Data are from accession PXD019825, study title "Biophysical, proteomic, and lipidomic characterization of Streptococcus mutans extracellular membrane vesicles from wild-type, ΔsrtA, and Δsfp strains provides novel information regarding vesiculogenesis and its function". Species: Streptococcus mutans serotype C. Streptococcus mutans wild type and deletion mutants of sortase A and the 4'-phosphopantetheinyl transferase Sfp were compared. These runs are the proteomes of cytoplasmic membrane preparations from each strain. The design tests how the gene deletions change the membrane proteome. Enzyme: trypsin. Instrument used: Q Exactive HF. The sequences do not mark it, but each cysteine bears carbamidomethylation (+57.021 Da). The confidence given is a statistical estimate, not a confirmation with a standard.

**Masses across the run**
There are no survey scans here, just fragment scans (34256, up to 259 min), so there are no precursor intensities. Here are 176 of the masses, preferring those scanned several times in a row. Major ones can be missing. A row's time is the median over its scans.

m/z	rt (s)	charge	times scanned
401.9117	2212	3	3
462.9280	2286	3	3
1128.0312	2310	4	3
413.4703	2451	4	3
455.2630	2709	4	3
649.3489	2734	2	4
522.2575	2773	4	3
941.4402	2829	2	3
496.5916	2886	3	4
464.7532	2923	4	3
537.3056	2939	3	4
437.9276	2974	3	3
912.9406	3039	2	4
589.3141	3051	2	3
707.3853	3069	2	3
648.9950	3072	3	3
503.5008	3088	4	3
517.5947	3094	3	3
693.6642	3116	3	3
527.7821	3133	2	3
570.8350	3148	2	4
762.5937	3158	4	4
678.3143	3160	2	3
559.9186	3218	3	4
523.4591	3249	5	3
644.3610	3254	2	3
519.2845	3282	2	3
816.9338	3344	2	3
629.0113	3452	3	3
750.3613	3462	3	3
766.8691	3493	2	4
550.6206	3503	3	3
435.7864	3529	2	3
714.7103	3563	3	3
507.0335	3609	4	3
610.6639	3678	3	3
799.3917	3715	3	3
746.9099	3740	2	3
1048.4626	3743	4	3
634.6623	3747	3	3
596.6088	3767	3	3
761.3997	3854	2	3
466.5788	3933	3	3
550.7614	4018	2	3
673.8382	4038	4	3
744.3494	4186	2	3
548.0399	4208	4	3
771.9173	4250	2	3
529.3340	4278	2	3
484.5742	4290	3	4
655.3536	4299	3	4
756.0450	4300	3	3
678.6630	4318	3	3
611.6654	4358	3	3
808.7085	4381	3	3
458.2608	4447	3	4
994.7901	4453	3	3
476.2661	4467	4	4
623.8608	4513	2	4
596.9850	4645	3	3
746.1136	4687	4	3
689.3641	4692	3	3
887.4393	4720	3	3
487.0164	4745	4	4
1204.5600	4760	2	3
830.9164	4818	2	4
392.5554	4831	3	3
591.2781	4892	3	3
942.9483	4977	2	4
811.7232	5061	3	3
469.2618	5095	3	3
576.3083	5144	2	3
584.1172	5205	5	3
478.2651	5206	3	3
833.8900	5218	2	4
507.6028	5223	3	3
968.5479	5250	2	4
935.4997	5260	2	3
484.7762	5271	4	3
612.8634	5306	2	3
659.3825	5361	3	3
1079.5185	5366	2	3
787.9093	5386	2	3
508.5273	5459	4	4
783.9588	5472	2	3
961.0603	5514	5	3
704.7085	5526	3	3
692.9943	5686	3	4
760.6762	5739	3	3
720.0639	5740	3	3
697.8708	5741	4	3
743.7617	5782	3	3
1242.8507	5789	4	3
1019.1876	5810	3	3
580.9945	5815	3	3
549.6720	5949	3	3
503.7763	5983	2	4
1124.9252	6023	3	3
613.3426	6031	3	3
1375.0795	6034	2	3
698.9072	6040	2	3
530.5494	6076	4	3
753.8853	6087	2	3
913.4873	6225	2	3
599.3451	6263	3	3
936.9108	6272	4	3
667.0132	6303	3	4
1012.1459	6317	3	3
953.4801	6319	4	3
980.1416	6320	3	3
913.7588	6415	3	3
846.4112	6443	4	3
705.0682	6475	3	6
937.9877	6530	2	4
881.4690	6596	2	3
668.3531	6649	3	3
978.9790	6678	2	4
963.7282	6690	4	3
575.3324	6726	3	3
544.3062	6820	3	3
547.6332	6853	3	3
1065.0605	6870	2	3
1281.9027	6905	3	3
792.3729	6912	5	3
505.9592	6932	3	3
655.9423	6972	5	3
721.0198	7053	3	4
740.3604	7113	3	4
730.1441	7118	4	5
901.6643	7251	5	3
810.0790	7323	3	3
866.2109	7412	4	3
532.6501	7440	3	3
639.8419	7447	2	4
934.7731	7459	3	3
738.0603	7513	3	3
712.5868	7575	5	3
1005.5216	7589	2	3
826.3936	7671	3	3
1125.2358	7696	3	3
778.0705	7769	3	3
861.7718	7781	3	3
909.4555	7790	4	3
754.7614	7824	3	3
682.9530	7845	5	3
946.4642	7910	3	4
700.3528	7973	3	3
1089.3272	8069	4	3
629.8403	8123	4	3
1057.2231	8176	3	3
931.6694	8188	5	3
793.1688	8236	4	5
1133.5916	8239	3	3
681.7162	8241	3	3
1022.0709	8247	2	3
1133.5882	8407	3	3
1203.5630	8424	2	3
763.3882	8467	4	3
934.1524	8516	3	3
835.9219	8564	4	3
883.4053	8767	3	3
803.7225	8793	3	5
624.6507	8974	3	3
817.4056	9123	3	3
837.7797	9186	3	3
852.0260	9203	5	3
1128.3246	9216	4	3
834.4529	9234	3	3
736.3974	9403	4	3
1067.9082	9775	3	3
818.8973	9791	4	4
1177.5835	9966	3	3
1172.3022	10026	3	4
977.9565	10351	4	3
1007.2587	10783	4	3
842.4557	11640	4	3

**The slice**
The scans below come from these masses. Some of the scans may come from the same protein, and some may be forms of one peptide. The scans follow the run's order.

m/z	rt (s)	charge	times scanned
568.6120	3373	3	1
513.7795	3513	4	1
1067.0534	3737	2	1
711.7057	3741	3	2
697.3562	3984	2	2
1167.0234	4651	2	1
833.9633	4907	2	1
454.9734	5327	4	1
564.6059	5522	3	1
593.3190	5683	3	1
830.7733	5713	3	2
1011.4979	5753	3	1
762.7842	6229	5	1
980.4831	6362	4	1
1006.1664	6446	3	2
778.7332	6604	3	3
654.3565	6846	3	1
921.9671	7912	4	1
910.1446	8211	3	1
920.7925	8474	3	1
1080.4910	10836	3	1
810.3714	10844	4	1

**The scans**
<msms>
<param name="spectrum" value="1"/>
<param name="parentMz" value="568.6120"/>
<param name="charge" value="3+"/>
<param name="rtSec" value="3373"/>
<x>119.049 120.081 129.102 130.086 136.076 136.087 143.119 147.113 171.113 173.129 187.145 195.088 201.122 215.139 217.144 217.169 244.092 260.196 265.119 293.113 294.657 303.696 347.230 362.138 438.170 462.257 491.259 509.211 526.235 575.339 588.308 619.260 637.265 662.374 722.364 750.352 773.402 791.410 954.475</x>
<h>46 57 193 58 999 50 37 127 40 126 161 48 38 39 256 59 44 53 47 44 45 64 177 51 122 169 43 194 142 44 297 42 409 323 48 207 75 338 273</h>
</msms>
Best candidate: GHNEAQIYESIDSLK
Confidence in the match: firm
Protein: Heme chaperone HemW (IGS65_001555, A0AAX1K3C8)
Ion assignments:
m/z 147.113: y1
m/z 260.196: y2
m/z 347.230: y3
m/z 462.257: y4
m/z 575.339: y5
m/z 662.374: y6
m/z 791.410: y7
m/z 954.475: y8
m/z 195.088: b2
m/z 438.170: b4
m/z 509.211: b5
m/z 637.265: b6
m/z 750.352: b7
m/z 129.102: y1-18
m/z 130.086: y1-17
m/z 773.402: y7-18
m/z 619.260: b6-18
m/z 173.129: int SI-28
m/z 201.122: int SI
m/z 244.092: int NE
m/z 265.119: int YE-28
m/z 293.113: int YE
m/z 136.076: imm. Y

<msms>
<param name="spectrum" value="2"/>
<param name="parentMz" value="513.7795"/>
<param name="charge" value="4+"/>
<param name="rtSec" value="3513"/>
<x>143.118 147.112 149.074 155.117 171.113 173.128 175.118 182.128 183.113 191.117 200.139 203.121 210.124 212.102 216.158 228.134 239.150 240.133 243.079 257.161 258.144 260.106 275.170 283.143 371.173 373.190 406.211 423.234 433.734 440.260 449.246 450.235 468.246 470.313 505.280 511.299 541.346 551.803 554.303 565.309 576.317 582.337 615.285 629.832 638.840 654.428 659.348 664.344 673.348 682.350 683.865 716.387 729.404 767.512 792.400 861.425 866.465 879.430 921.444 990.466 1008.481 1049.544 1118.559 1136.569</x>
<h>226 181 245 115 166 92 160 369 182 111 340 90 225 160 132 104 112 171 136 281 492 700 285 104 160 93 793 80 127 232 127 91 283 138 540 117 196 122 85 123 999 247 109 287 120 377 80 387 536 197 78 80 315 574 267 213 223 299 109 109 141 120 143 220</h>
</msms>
Best candidate: QVKEPVRFYESIAVMQK
Confidence in the match: firm
Protein: Malonyl CoA-acyl carrier protein transacylase (fabD, Q8CWW8)
Ion assignments:
m/z 147.112: y1
m/z 275.170: y2
m/z 406.211: y3
m/z 505.280: y4
m/z 576.317: y5
m/z 228.134: b2
m/z 638.840: b10^2+
m/z 682.350: b11^2+
m/z 257.161: y2-18
m/z 258.144: y2-17
m/z 210.124: b2-18
m/z 468.246: b4-17
m/z 629.832: b10-18^2+
m/z 673.348: b11-18^2+
m/z 200.139: a2
m/z 792.400: int PVRFYE

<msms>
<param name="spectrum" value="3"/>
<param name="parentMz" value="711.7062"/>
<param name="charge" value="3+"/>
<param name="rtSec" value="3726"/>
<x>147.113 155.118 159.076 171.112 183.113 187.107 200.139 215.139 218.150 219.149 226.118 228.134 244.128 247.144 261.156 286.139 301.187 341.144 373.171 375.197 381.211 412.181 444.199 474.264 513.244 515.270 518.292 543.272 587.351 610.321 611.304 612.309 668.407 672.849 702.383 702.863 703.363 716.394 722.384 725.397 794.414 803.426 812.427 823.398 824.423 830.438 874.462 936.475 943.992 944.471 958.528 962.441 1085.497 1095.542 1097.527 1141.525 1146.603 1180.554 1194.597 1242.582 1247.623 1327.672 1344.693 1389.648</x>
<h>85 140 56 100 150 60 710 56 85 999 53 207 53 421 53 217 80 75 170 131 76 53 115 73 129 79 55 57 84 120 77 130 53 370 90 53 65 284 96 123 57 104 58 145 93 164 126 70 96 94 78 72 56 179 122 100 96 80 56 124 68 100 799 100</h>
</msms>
Best candidate: FVASGIDVPTGMKNPTSGNLK
Confidence in the match: good
Protein: Phospho-2-dehydro-3-deoxyheptonate aldolase (aroG, Q8DSF2)
Ion assignments:
m/z 147.113: y1
m/z 518.292: y5
m/z 716.394: y7
m/z 830.438: y8
m/z 958.528: y9
m/z 1146.603: y11
m/z 1344.693: y13
m/z 672.849: y13^2+
m/z 722.384: y14^2+
m/z 943.992: y19^2+
m/z 247.144: b2
m/z 812.427: y8-18
m/z 1327.672: y13-17
m/z 219.149: a2
m/z 159.076: int AS
m/z 171.112: int VA
m/z 200.139: int NL-28
m/z 228.134: int NL
m/z 286.139: int GID
m/z 373.171: int SGID
Another precursor seems to contribute: VFHEVLSM[Oxidation]DDAATDLVNNK [z=3] - y2 261.156, y3 375.197, y4 474.264, b4 513.244, y5 587.351, b5 612.309, b6 725.397, y7 803.426, y8 874.462

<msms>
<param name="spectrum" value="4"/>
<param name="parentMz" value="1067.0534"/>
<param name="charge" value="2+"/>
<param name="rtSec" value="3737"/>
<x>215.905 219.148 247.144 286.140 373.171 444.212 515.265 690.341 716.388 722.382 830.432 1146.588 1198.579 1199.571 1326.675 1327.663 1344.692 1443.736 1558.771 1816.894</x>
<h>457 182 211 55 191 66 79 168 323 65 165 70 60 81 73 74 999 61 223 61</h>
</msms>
The same neutral mass as scan 3, at another charge and at about the same time. The peaks in common include scan 3's b2, y7, y8, y11, y13 and y14^2+.
Best candidate: FVASGIDVPTGMKNPTSGNLK
Confidence in the match: good
Protein: Phospho-2-dehydro-3-deoxyheptonate aldolase (aroG, Q8DSF2)
Ion assignments:
m/z 716.388: y7
m/z 830.432: y8
m/z 1146.588: y11
m/z 1344.692: y13
m/z 1443.736: y14
m/z 722.382: y14^2+
m/z 1558.771: y15
m/z 247.144: b2
m/z 690.341: b7
m/z 1326.675: y13-18
m/z 1327.663: y13-17
m/z 219.148: a2
m/z 286.140: int GID
m/z 373.171: int SGID
m/z 515.265: int PTGMK

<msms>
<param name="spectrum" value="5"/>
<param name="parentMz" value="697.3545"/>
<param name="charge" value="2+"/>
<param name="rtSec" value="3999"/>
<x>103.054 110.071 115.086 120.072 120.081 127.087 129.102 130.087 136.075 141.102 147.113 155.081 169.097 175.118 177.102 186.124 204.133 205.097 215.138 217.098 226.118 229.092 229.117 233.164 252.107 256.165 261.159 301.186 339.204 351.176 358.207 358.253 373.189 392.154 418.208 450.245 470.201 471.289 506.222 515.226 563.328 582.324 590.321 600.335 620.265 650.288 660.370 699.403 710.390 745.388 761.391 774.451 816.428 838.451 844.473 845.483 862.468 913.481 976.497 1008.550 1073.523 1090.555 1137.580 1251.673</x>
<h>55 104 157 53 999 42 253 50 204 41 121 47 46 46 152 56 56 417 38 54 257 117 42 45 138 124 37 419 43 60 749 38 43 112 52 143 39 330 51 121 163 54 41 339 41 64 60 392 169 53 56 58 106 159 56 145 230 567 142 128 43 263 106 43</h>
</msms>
Best candidate: FGVNNYVEIGPGK
Confidence in the match: good
Protein: Malonyl CoA-acyl carrier protein transacylase (fabD, Q8CWW8)
Ion assignments:
m/z 147.113: y1
m/z 204.133: y2
m/z 301.186: y3
m/z 358.207: y4
m/z 471.289: y5
m/z 600.335: y6
m/z 699.403: y7
m/z 862.468: y8
m/z 976.497: y9
m/z 1090.555: y10
m/z 205.097: b2
m/z 418.208: b4
m/z 129.102: y1-18
m/z 130.087: y1-17
m/z 186.124: y2-18
m/z 582.324: y6-18
m/z 1073.523: y10-17
m/z 515.226: b5-17
m/z 177.102: a2
m/z 127.087: int GP-28
m/z 155.081: int GP
m/z 229.092: int NN
m/z 229.117: int VE
m/z 392.154: int NNY
m/z 506.222: int NYVE
m/z 120.081: imm. F
m/z 136.075: imm. Y

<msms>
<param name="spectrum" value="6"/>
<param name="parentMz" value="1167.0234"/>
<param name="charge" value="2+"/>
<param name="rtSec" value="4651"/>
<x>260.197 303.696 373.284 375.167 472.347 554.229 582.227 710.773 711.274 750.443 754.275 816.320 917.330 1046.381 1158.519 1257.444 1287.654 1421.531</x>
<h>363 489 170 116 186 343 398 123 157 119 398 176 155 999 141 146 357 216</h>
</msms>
Best candidate: GGSNEHGDYEPNYYYDVLLK
Confidence in the match: good
Protein: Phospho-2-dehydro-3-deoxyheptonate aldolase (aroG, Q8DSF2)
Ion assignments:
m/z 260.197: y2
m/z 373.284: y3
m/z 472.347: y4
m/z 750.443: y6
m/z 1287.654: y10
m/z 582.227: b6
m/z 754.275: b8
m/z 917.330: b9
m/z 1046.381: b10
m/z 710.773: b13^2+
m/z 554.229: a6
m/z 1158.519: precursor-17^2+
m/z 375.167: int PNY
m/z 816.320: int PNYYYD
m/z 711.274: b13^2+ 13C

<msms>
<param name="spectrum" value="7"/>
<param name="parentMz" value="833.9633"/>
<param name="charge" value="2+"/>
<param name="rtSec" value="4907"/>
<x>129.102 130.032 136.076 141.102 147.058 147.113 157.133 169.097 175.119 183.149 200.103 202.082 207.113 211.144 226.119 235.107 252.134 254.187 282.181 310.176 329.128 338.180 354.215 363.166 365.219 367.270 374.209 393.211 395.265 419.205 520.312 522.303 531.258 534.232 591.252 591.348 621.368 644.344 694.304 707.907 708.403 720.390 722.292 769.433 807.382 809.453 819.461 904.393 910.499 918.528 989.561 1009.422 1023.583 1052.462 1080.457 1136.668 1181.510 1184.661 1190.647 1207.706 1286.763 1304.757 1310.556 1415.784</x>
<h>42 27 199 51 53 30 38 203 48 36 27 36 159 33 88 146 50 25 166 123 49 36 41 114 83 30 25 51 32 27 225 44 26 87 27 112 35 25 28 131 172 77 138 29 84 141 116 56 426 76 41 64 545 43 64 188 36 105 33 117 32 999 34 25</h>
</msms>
Best candidate: YAQPAILTTSVAIYR
Confidence in the match: firm
Protein: Malonyl CoA-acyl carrier protein transacylase (fabD, Q8CWW8)
Ion assignments:
m/z 175.119: y1
m/z 338.180: y2
m/z 522.303: y4
m/z 621.368: y5
m/z 708.403: y6
m/z 809.453: y7
m/z 910.499: y8
m/z 1023.583: y9
m/z 1136.668: y10
m/z 1207.706: y11
m/z 1304.757: y12
m/z 235.107: b2
m/z 363.166: b3
m/z 531.258: b5
m/z 644.344: b6
m/z 1415.784: y13-17
m/z 707.907: y13-18^2+
m/z 207.113: a2
m/z 141.102: int PA-28
m/z 169.097: int PA
m/z 200.103: int AQ
m/z 226.119: int QP
m/z 282.181: int PAI
m/z 395.265: int PAIL
m/z 136.076: imm. Y

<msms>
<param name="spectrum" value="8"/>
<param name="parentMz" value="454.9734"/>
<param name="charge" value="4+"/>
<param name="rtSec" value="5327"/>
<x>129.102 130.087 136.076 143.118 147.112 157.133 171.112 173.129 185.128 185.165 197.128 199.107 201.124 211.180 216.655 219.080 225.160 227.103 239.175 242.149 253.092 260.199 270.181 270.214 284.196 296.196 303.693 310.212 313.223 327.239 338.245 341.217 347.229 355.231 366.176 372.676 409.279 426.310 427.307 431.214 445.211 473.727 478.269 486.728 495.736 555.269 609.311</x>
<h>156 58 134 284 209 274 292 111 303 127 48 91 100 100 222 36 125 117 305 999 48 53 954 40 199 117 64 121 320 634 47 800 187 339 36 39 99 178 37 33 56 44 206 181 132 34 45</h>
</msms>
Best candidate: DLHDTLGHTFAMMSLK
Confidence in the match: good
Protein: histidine kinase (IGS65_000980, A0AAX1K2V2)
Ion assignments:
m/z 147.112: y1
m/z 260.199: y2
m/z 347.229: y3
m/z 478.269: y4
m/z 609.311: y5
m/z 366.176: b3
m/z 445.211: b8^2+
m/z 495.736: b9^2+
m/z 129.102: y1-18
m/z 130.087: y1-17
m/z 486.728: b9-18^2+
m/z 201.124: a2

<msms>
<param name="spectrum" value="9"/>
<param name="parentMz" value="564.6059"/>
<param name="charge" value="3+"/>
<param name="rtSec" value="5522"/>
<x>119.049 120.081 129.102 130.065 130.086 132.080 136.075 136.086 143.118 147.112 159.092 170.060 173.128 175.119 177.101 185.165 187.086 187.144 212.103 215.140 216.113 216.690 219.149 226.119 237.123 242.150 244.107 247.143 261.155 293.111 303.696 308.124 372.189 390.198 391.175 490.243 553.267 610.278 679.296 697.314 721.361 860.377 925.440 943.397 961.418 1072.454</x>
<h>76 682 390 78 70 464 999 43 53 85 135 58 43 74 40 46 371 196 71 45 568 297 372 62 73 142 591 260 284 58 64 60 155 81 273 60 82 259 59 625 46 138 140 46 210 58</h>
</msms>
Best candidate: GWFVLQTYSGYENK
Confidence in the match: firm
Protein: Transcription termination/antitermination protein NusG (nusG, A0AAX1K2L3)
Ion assignments:
m/z 147.112: y1
m/z 261.155: y2
m/z 390.198: y3
m/z 610.278: y5
m/z 697.314: y6
m/z 860.377: y7
m/z 961.418: y8
m/z 244.107: b2
m/z 391.175: b3
m/z 490.243: b4
m/z 129.102: y1-18
m/z 130.086: y1-17
m/z 372.189: y3-18
m/z 187.086: y3-17^2+
m/z 679.296: y6-18
m/z 1072.454: y9-17
m/z 216.113: a2
m/z 219.149: int FV-28
m/z 242.150: int LQ
m/z 247.143: int FV
m/z 293.111: int YE
m/z 308.124: int YSG
m/z 120.081: imm. F
m/z 136.075: imm. Y
m/z 159.092: imm. W

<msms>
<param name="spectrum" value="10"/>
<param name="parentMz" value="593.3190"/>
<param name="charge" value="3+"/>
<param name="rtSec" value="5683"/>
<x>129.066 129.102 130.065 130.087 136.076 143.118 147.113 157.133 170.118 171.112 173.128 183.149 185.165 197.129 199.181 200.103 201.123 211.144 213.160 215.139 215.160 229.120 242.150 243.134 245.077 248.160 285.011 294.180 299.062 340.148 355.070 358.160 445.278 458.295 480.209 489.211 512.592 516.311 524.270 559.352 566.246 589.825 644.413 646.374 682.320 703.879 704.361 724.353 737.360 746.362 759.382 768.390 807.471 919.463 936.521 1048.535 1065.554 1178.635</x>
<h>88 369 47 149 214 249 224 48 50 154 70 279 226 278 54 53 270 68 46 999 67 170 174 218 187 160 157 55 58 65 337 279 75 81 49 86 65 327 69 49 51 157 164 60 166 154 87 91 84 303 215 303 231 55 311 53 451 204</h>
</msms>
Best candidate: no peptide assigned
Seems to contain ions of: AGLEDLLEEYKAGQLK [z=3] - b2 129.066, y1 147.113, b3 242.150, y4 445.278, y5 516.311, y6 644.413, y7 807.471, y8 936.521, y9 1065.554, y10 1178.635

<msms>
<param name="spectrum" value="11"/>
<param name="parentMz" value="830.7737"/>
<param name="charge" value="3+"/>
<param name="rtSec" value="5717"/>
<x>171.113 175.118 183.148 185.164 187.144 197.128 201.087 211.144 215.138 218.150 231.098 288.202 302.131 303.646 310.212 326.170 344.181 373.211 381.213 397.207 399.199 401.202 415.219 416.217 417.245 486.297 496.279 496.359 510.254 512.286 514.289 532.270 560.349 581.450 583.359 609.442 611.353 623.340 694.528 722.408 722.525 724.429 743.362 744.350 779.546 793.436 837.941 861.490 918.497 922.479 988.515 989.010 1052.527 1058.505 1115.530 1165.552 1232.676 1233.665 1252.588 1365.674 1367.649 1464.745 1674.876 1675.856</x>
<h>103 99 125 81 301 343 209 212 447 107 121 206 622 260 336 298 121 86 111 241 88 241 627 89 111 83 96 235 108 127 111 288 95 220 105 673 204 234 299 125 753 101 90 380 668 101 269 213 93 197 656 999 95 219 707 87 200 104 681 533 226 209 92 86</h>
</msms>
Best candidate: RLLLIIGPCSSDNEEAVLEYAK
Confidence in the match: firm
Protein: Phospho-2-dehydro-3-deoxyheptonate aldolase (aroG, Q8DSF2)
Ion assignments:
m/z 218.150: y2
m/z 381.213: y3
m/z 510.254: y4
m/z 623.340: y5
m/z 722.408: y6
m/z 793.436: y7
m/z 922.479: y8
m/z 1165.552: y10
m/z 1367.649: y12
m/z 496.359: b4
m/z 609.442: b5
m/z 722.525: b6
m/z 779.546: b7
m/z 581.450: a5
m/z 694.528: a6

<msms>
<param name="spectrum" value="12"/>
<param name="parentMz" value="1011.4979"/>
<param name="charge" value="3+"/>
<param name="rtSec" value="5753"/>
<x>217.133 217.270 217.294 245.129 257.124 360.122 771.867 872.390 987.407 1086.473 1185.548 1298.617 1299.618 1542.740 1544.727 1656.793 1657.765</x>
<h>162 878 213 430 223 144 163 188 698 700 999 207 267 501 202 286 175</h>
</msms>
Best candidate: LIQQYENM[Oxidation]NLINPFIVVDTNHDNSGK
Confidence in the match: good
Protein: Phospho-2-dehydro-3-deoxyheptonate aldolase (aroG, Q8DSF2)
Ion assignments:
m/z 872.390: y8
m/z 987.407: y9
m/z 1086.473: y10
m/z 1185.548: y11
m/z 1298.617: y12
m/z 1542.740: y14
m/z 771.867: y14^2+
m/z 1656.793: y15
m/z 217.133: int PF-28
m/z 245.129: int PF
m/z 257.124: int QQ
m/z 1299.618: y12 13C

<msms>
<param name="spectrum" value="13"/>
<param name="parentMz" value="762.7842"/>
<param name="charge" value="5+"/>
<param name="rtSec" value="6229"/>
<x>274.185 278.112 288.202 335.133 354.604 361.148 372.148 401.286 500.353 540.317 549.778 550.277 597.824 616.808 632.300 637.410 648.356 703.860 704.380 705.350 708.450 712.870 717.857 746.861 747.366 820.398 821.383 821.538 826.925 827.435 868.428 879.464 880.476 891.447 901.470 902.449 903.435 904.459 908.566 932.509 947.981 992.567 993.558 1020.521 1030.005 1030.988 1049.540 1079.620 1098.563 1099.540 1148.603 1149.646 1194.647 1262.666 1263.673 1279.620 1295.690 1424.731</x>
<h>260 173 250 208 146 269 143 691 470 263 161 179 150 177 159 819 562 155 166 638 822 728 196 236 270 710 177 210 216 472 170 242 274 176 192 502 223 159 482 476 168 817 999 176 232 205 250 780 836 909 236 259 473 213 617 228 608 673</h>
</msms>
Best candidate: VMLNALHAAQNSQNFIYNGAEVETDGNSLAHVILR
Confidence in the match: good
Protein: Phospho-2-dehydro-3-deoxyheptonate aldolase (aroG, Q8DSF2)
Ion assignments:
m/z 288.202: y2
m/z 401.286: y3
m/z 500.353: y4
m/z 637.410: y5
m/z 708.450: y6
m/z 821.538: y7
m/z 908.566: y8
m/z 1079.620: y10
m/z 540.317: y10^2+
m/z 1194.647: y11
m/z 597.824: y11^2+
m/z 1295.690: y12
m/z 648.356: y12^2+
m/z 1424.731: y13
m/z 712.870: y13^2+
m/z 826.925: y15^2+
m/z 947.981: y18^2+
m/z 1049.540: b10
m/z 746.861: b14^2+
m/z 820.398: b15^2+
m/z 703.860: y13-18^2+
m/z 1020.521: y19-18^2+
m/z 904.459: b9-17
m/z 616.808: b12-18^2+
m/z 868.428: b16-17^2+
m/z 278.112: int YN
m/z 335.133: int YNG
m/z 372.148: int NGAE
m/z 747.366: b14^2+ 13C

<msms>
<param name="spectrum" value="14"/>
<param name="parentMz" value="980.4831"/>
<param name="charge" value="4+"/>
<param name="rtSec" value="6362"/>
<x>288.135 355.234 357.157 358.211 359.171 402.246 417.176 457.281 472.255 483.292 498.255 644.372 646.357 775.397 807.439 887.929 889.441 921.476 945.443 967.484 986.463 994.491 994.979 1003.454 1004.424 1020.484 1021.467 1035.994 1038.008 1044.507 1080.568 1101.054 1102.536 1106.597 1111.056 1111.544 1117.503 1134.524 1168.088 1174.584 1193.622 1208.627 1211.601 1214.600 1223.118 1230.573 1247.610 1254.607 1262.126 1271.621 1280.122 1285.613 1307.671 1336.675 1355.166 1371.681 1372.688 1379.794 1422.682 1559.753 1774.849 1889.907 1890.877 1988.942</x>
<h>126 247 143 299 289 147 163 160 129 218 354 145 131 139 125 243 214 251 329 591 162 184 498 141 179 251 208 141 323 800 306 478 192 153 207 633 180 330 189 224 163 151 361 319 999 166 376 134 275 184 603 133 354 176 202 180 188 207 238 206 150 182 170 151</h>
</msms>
Best candidate: LIQQYENMNLINPFIVVDTNHDNSGKNYLEQVR
Confidence in the match: good
Protein: Phospho-2-dehydro-3-deoxyheptonate aldolase (aroG, Q8DSF2)
Ion assignments:
m/z 402.246: y3
m/z 644.372: y5
m/z 807.439: y6
m/z 921.476: y7
m/z 1106.597: y9
m/z 1193.622: y10
m/z 1307.671: y11
m/z 1559.753: y13
m/z 1774.849: y15
m/z 887.929: y15^2+
m/z 945.443: y16^2+
m/z 1988.942: y17
m/z 994.979: y17^2+
m/z 1044.507: y18^2+
m/z 1101.054: y19^2+
m/z 1174.584: y20^2+
m/z 1223.118: y21^2+
m/z 1280.122: y22^2+
m/z 1336.675: y23^2+
m/z 355.234: b3
m/z 483.292: b4
m/z 646.357: b5
m/z 775.397: b6
m/z 889.441: b7
m/z 1020.484: b8
m/z 1134.524: b9
m/z 1247.610: b10
m/z 986.463: y17-17^2+
m/z 1035.994: y18-17^2+
m/z 1214.600: y21-17^2+
m/z 1271.621: y22-17^2+
m/z 1003.454: b8-17
m/z 1117.503: b9-17
m/z 1230.573: b10-17
m/z 358.211: int PFI
m/z 359.171: int NPF
m/z 457.281: int PFIV
m/z 472.255: int INPF
Another precursor seems to contribute: TEWTSIFSGLDSDKYQIGANNISYTK [z=3] - b3 417.176, y4 498.255, y9 967.484, y10 1080.568, y11 1208.627

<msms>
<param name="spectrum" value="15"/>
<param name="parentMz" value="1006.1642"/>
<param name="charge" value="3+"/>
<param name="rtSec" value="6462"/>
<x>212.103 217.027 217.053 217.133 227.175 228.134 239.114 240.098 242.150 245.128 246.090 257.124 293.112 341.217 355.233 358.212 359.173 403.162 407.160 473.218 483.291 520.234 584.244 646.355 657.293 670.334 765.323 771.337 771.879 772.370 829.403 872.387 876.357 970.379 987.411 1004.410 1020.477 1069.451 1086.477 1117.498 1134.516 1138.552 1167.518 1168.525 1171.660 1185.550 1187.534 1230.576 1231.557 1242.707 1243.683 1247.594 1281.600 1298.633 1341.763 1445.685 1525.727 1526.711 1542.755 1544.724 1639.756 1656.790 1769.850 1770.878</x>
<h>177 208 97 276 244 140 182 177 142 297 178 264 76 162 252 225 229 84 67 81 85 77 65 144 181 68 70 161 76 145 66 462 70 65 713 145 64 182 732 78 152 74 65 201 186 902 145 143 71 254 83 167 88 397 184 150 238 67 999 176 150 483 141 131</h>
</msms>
Compared with scan 12, this peptide measures about 16.00 Da lighter. Shared peaks include that scan's y8, y9, y10, y11, y12, y14, y14^2+ and y15.
Best candidate: LIQQYENMNLINPFIVVDTNHDNSGK
Confidence in the match: firm
Protein: Phospho-2-dehydro-3-deoxyheptonate aldolase (aroG, Q8DSF2)
Ion assignments:
m/z 520.234: y5
m/z 657.293: y6
m/z 771.337: y7
m/z 872.387: y8
m/z 987.411: y9
m/z 1086.477: y10
m/z 1185.550: y11
m/z 1298.633: y12
m/z 1445.685: y13
m/z 1542.755: y14
m/z 771.879: y14^2+
m/z 1656.790: y15
m/z 227.175: b2
m/z 355.233: b3
m/z 483.291: b4
m/z 646.355: b5
m/z 1020.477: b8
m/z 1134.516: b9
m/z 1247.594: b10
m/z 970.379: y9-17
m/z 1069.451: y10-17
m/z 1168.525: y11-17
m/z 1281.600: y12-17
m/z 1525.727: y14-17
m/z 1639.756: y15-17
m/z 1117.498: b9-17
m/z 1230.576: b10-17
m/z 212.103: int NP
m/z 217.133: int PF-28
m/z 228.134: int NL
m/z 242.150: int IQ
m/z 245.128: int PF
m/z 246.090: int NM
m/z 257.124: int QQ
m/z 293.112: int YE
m/z 341.217: int NLI
m/z 358.212: int PFI
m/z 359.173: int MNL
m/z 473.218: int NMNL

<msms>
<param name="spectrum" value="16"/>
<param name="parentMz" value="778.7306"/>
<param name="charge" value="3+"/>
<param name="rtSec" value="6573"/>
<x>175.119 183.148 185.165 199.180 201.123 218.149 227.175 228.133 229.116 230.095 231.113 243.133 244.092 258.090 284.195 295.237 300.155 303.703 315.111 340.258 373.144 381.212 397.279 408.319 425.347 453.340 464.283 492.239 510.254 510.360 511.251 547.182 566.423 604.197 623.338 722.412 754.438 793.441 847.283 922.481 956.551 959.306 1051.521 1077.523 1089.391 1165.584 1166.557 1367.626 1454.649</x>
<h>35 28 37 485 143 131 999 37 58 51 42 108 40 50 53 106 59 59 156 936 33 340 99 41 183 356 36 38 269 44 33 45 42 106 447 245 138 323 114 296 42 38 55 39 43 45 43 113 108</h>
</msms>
Relative to scan 11, this peptide measures about 156.13 Da lighter. Recurring here: scan 11's y2, y3, y4, y5, y6, y7, y8 and y12.
Best candidate: LLLIIGPCSSDNEEAVLEYAK
Confidence in the match: good
Protein: Phospho-2-dehydro-3-deoxyheptonate aldolase (aroG, Q8DSF2)
Ion assignments:
m/z 218.149: y2
m/z 381.212: y3
m/z 510.254: y4
m/z 623.338: y5
m/z 722.412: y6
m/z 793.441: y7
m/z 922.481: y8
m/z 1051.521: y9
m/z 1165.584: y10
m/z 1367.626: y12
m/z 1454.649: y13
m/z 227.175: b2
m/z 340.258: b3
m/z 453.340: b4
m/z 566.423: b5
m/z 201.123: y2-17
m/z 492.239: y4-18
m/z 199.180: a2
m/z 425.347: a4
m/z 230.095: int PC-28
m/z 243.133: int LE
m/z 244.092: int NE
m/z 258.090: int PC
m/z 284.195: int IIG
m/z 300.155: int EAV
m/z 315.111: int GPC
m/z 397.279: int LIIG
m/z 547.182: int PCSSD

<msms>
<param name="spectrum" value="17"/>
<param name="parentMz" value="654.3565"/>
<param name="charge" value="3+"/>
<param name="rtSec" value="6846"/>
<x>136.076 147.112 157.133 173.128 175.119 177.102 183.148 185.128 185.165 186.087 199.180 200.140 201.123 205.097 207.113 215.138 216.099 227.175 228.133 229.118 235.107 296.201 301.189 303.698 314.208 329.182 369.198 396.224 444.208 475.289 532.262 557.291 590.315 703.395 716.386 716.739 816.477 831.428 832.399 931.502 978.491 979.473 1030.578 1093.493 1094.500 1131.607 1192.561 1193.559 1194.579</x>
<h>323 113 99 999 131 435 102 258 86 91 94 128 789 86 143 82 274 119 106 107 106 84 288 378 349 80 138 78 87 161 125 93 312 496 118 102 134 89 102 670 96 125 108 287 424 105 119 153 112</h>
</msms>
Best candidate: SILLSMGQTVDIIDTNIK
Confidence in the match: firm
Protein: Transcription termination/antitermination protein NusG (nusG, A0AAX1K2L3)
Ion assignments:
m/z 147.112: y1
m/z 475.289: y4
m/z 590.315: y5
m/z 703.395: y6
m/z 816.477: y7
m/z 1131.607: y10
m/z 201.123: b2
m/z 314.208: b3
m/z 931.502: b9
m/z 1030.578: b10
m/z 296.201: b3-18
m/z 173.128: a2
m/z 186.087: int GQ
m/z 199.180: int IL-28
m/z 200.140: int NI-28
m/z 216.099: int TN
m/z 227.175: int IL
m/z 228.133: int NI
m/z 229.118: int DI
m/z 329.182: int QTV
m/z 444.208: int QTVD

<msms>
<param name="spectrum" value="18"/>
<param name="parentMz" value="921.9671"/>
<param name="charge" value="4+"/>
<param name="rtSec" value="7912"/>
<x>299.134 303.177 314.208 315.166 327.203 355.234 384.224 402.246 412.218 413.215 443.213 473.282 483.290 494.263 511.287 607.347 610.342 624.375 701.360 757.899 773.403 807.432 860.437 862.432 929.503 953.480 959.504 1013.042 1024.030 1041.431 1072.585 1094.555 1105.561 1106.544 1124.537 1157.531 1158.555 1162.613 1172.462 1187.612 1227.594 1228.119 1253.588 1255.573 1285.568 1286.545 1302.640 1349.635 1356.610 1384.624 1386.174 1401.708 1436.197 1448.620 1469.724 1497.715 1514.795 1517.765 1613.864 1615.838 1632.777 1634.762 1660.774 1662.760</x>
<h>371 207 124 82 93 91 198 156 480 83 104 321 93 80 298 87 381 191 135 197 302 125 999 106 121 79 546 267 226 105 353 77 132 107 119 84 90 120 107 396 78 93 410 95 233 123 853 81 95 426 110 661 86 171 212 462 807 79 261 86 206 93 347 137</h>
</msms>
Best candidate: VITETGLTTADEMLYPSNLVLVDDLVSYHAVGAR + a sodium ion in place of a proton (+21.982 Da) (site open)
Confidence in the match: good
Protein: Phospho-2-dehydro-3-deoxyheptonate aldolase (aroG, Q8DSF2)
Ion assignments:
m/z 303.177: y3
m/z 402.246: y4
m/z 473.282: y5
m/z 610.342: y6
m/z 773.403: y7
m/z 860.437: y8
m/z 959.504: y9
m/z 1072.585: y10
m/z 1187.612: y11
m/z 1302.640: y12
m/z 1401.708: y13
m/z 701.360: y13^2+
m/z 1514.795: y14
m/z 757.899: y14^2+
m/z 1613.864: y15
m/z 807.432: y15^2+
m/z 1013.042: y19^2+
m/z 314.208: b3
m/z 1124.537: b11
m/z 1253.588: b12
m/z 1384.624: b13
m/z 1497.715: b14
m/z 1660.774: b15
m/z 1106.544: b11-18
m/z 1632.777: a15
m/z 299.134: int PSN
m/z 315.166: int SNL
m/z 327.203: int NLV
m/z 412.218: int PSNL
m/z 443.213: int LVDD
m/z 511.287: int PSNLV
m/z 624.375: int PSNLVL

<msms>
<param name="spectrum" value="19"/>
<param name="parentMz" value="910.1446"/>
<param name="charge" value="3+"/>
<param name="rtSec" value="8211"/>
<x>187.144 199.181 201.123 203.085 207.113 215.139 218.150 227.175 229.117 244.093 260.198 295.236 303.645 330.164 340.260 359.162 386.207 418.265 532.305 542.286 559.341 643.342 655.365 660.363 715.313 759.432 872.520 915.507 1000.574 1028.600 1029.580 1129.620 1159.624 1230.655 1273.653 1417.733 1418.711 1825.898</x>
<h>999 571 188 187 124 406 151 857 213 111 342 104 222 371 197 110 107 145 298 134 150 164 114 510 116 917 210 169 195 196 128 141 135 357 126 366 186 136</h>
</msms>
Best candidate: ILILDEATANIDSETEQLVQNSLAK
Confidence in the match: good
Protein: ABC transporter ATP-binding protein (IGS65_005300, A0AAX1JZM0)
Ion assignments:
m/z 218.150: y2
m/z 418.265: y4
m/z 532.305: y5
m/z 660.363: y6
m/z 759.432: y7
m/z 872.520: y8
m/z 1000.574: y9
m/z 1129.620: y10
m/z 1230.655: y11
m/z 227.175: b2
m/z 340.260: b3
m/z 201.123: y2-17
m/z 643.342: y6-17
m/z 199.181: a2
m/z 229.117: int LD
Another precursor seems to contribute: TIDAGSNMLDQLLADLK [z=2] - b2 215.139, y2 260.198, b3 330.164, y5 559.341, y8 915.507, y9 1028.600, y13 1417.733

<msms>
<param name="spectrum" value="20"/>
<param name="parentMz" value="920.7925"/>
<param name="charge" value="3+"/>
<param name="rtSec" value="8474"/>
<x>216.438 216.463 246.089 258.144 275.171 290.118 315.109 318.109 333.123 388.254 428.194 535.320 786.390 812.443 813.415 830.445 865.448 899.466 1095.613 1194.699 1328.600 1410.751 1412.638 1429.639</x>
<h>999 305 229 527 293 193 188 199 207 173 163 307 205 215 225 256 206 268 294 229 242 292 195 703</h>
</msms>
Best candidate: MNSLLATVITGMVTDENANSYFIQK
Confidence in the match: good
Protein: S1 RNA-binding domain-containing protein (IGS65_000640, A0AAX1K3U7)
Ion assignments:
m/z 275.171: y2
m/z 388.254: y3
m/z 535.320: y4
m/z 899.466: y7
m/z 1328.600: y11
m/z 1429.639: y12
m/z 246.089: b2
m/z 333.123: b3
m/z 830.445: b8
m/z 258.144: y2-17
m/z 1412.638: y12-17
m/z 315.109: b3-18
m/z 428.194: b4-18
m/z 812.443: b8-18
m/z 813.415: b8-17
m/z 290.118: int TGM

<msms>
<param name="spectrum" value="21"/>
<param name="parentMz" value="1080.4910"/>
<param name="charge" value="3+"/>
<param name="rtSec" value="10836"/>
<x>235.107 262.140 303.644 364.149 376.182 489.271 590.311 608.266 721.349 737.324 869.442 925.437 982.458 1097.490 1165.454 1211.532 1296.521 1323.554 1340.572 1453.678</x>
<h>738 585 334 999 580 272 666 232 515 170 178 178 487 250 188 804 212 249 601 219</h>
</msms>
Best candidate: SFEMLENDAQMILTYLENN[Deamidated]GGFMTLNDK
Confidence in the match: firm
Protein: S1 RNA-binding domain-containing protein (IGS65_000640, A0AAX1K3U7)
Ion assignments:
m/z 262.140: y2
m/z 376.182: y3
m/z 489.271: y4
m/z 590.311: y5
m/z 721.349: y6
m/z 925.437: y8
m/z 982.458: y9
m/z 1097.490: y10
m/z 1211.532: y11
m/z 1340.572: y12
m/z 1453.678: y13
m/z 235.107: b2
m/z 364.149: b3
m/z 608.266: b5
m/z 737.324: b6
m/z 1296.521: b11
m/z 1323.554: y12-17

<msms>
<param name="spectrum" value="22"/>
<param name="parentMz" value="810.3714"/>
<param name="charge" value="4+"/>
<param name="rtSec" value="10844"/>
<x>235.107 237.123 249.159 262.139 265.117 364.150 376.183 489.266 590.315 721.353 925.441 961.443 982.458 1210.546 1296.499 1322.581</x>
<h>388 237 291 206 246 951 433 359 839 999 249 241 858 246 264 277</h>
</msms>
Relative to scan 21, this peptide measures about 0.99 Da lighter. Recurring here: that scan's b3, y2, y3, y4, y5, y6, y8 and y9. Moved by the same mass: scan 21's y11 to 1210.546.
Best candidate: SFEMLENDAQMILTYLENNGGFMTLNDK
Confidence in the match: good
Protein: S1 RNA-binding domain-containing protein (IGS65_000640, A0AAX1K3U7)
Ion assignments:
m/z 262.139: y2
m/z 376.183: y3
m/z 489.266: y4
m/z 590.315: y5
m/z 721.353: y6
m/z 925.441: y8
m/z 982.458: y9
m/z 1210.546: y11
m/z 235.107: b2
m/z 364.150: b3
m/z 1322.581: y12-17
m/z 237.123: int TY-28
m/z 265.117: int TY

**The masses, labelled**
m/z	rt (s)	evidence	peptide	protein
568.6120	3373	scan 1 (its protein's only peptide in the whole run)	GHNEAQIYESIDSLK	Heme chaperone HemW (A0AAX1K3C8) (rests on one peptide)
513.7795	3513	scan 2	QVKEPVRFYESIAVMQK	fabD
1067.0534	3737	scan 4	FVASGIDVPTGMKNPTSGNLK	aroG
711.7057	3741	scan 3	FVASGIDVPTGMKNPTSGNLK	aroG
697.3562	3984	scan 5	FGVNNYVEIGPGK	fabD
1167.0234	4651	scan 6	GGSNEHGDYEPNYYYDVLLK	aroG
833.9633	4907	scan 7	YAQPAILTTSVAIYR	fabD
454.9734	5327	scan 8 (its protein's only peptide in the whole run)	DLHDTLGHTFAMMSLK	histidine kinase (A0AAX1K2V2) (rests on one peptide)
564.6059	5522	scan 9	GWFVLQTYSGYENK	nusG
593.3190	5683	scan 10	unknown	-
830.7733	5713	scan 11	RLLLIIGPCSSDNEEAVLEYAK	aroG
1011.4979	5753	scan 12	LIQQYENM[Oxidation]NLINPFIVVDTNHDNSGK	aroG
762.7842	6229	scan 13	VMLNALHAAQNSQNFIYNGAEVETDGNSLAHVILR	aroG
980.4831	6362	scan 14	LIQQYENMNLINPFIVVDTNHDNSGKNYLEQVR	aroG
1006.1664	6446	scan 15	LIQQYENMNLINPFIVVDTNHDNSGK	aroG
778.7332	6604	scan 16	LLLIIGPCSSDNEEAVLEYAK	aroG
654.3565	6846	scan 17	SILLSMGQTVDIIDTNIK	nusG
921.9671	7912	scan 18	VITETGLTTADEMLYPSNLVLVDDLVSYHAVGAR and a sodium ion in place of a proton (+21.982 Da), position not fixed by the fragments	aroG
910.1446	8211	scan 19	ILILDEATANIDSETEQLVQNSLAK	ABC transporter ATP-binding protein (A0AAX1JZM0)
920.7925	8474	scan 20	MNSLLATVITGMVTDENANSYFIQK	S1 RNA-binding domain-containing protein (A0AAX1K3U7)
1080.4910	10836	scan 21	SFEMLENDAQMILTYLENN[Deamidated]GGFMTLNDK	S1 RNA-binding domain-containing protein (A0AAX1K3U7)
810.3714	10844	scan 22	SFEMLENDAQMILTYLENNGGFMTLNDK	S1 RNA-binding domain-containing protein (A0AAX1K3U7)

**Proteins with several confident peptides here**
- Scans 2, 5 and 7: 3 peptides of Malonyl CoA-acyl carrier protein transacylase (fabD, Q8CWW8). These scans cover residues 60-74 and 247-276 of its 306 residues.
- Scans 3, 4, 6, 11, 12, 13, 14, 15, 16 and 18: 8 peptides of Phospho-2-dehydro-3-deoxyheptonate aldolase (aroG, Q8DSF2). These scans cover residues 46-67, 127-160 and 169-277 of its 344 residues.
- Scans 9 and 17: 2 peptides of Transcription termination/antitermination protein NusG (nusG, A0AAX1K2L3). These scans cover residues 7-20 and 111-128 of its 178 residues.
- Scans 20, 21 and 22: 2 peptides of S1 RNA-binding domain-containing protein (IGS65_000640, A0AAX1K3U7). These scans cover residues 1-25 and 217-244 of its 286 residues.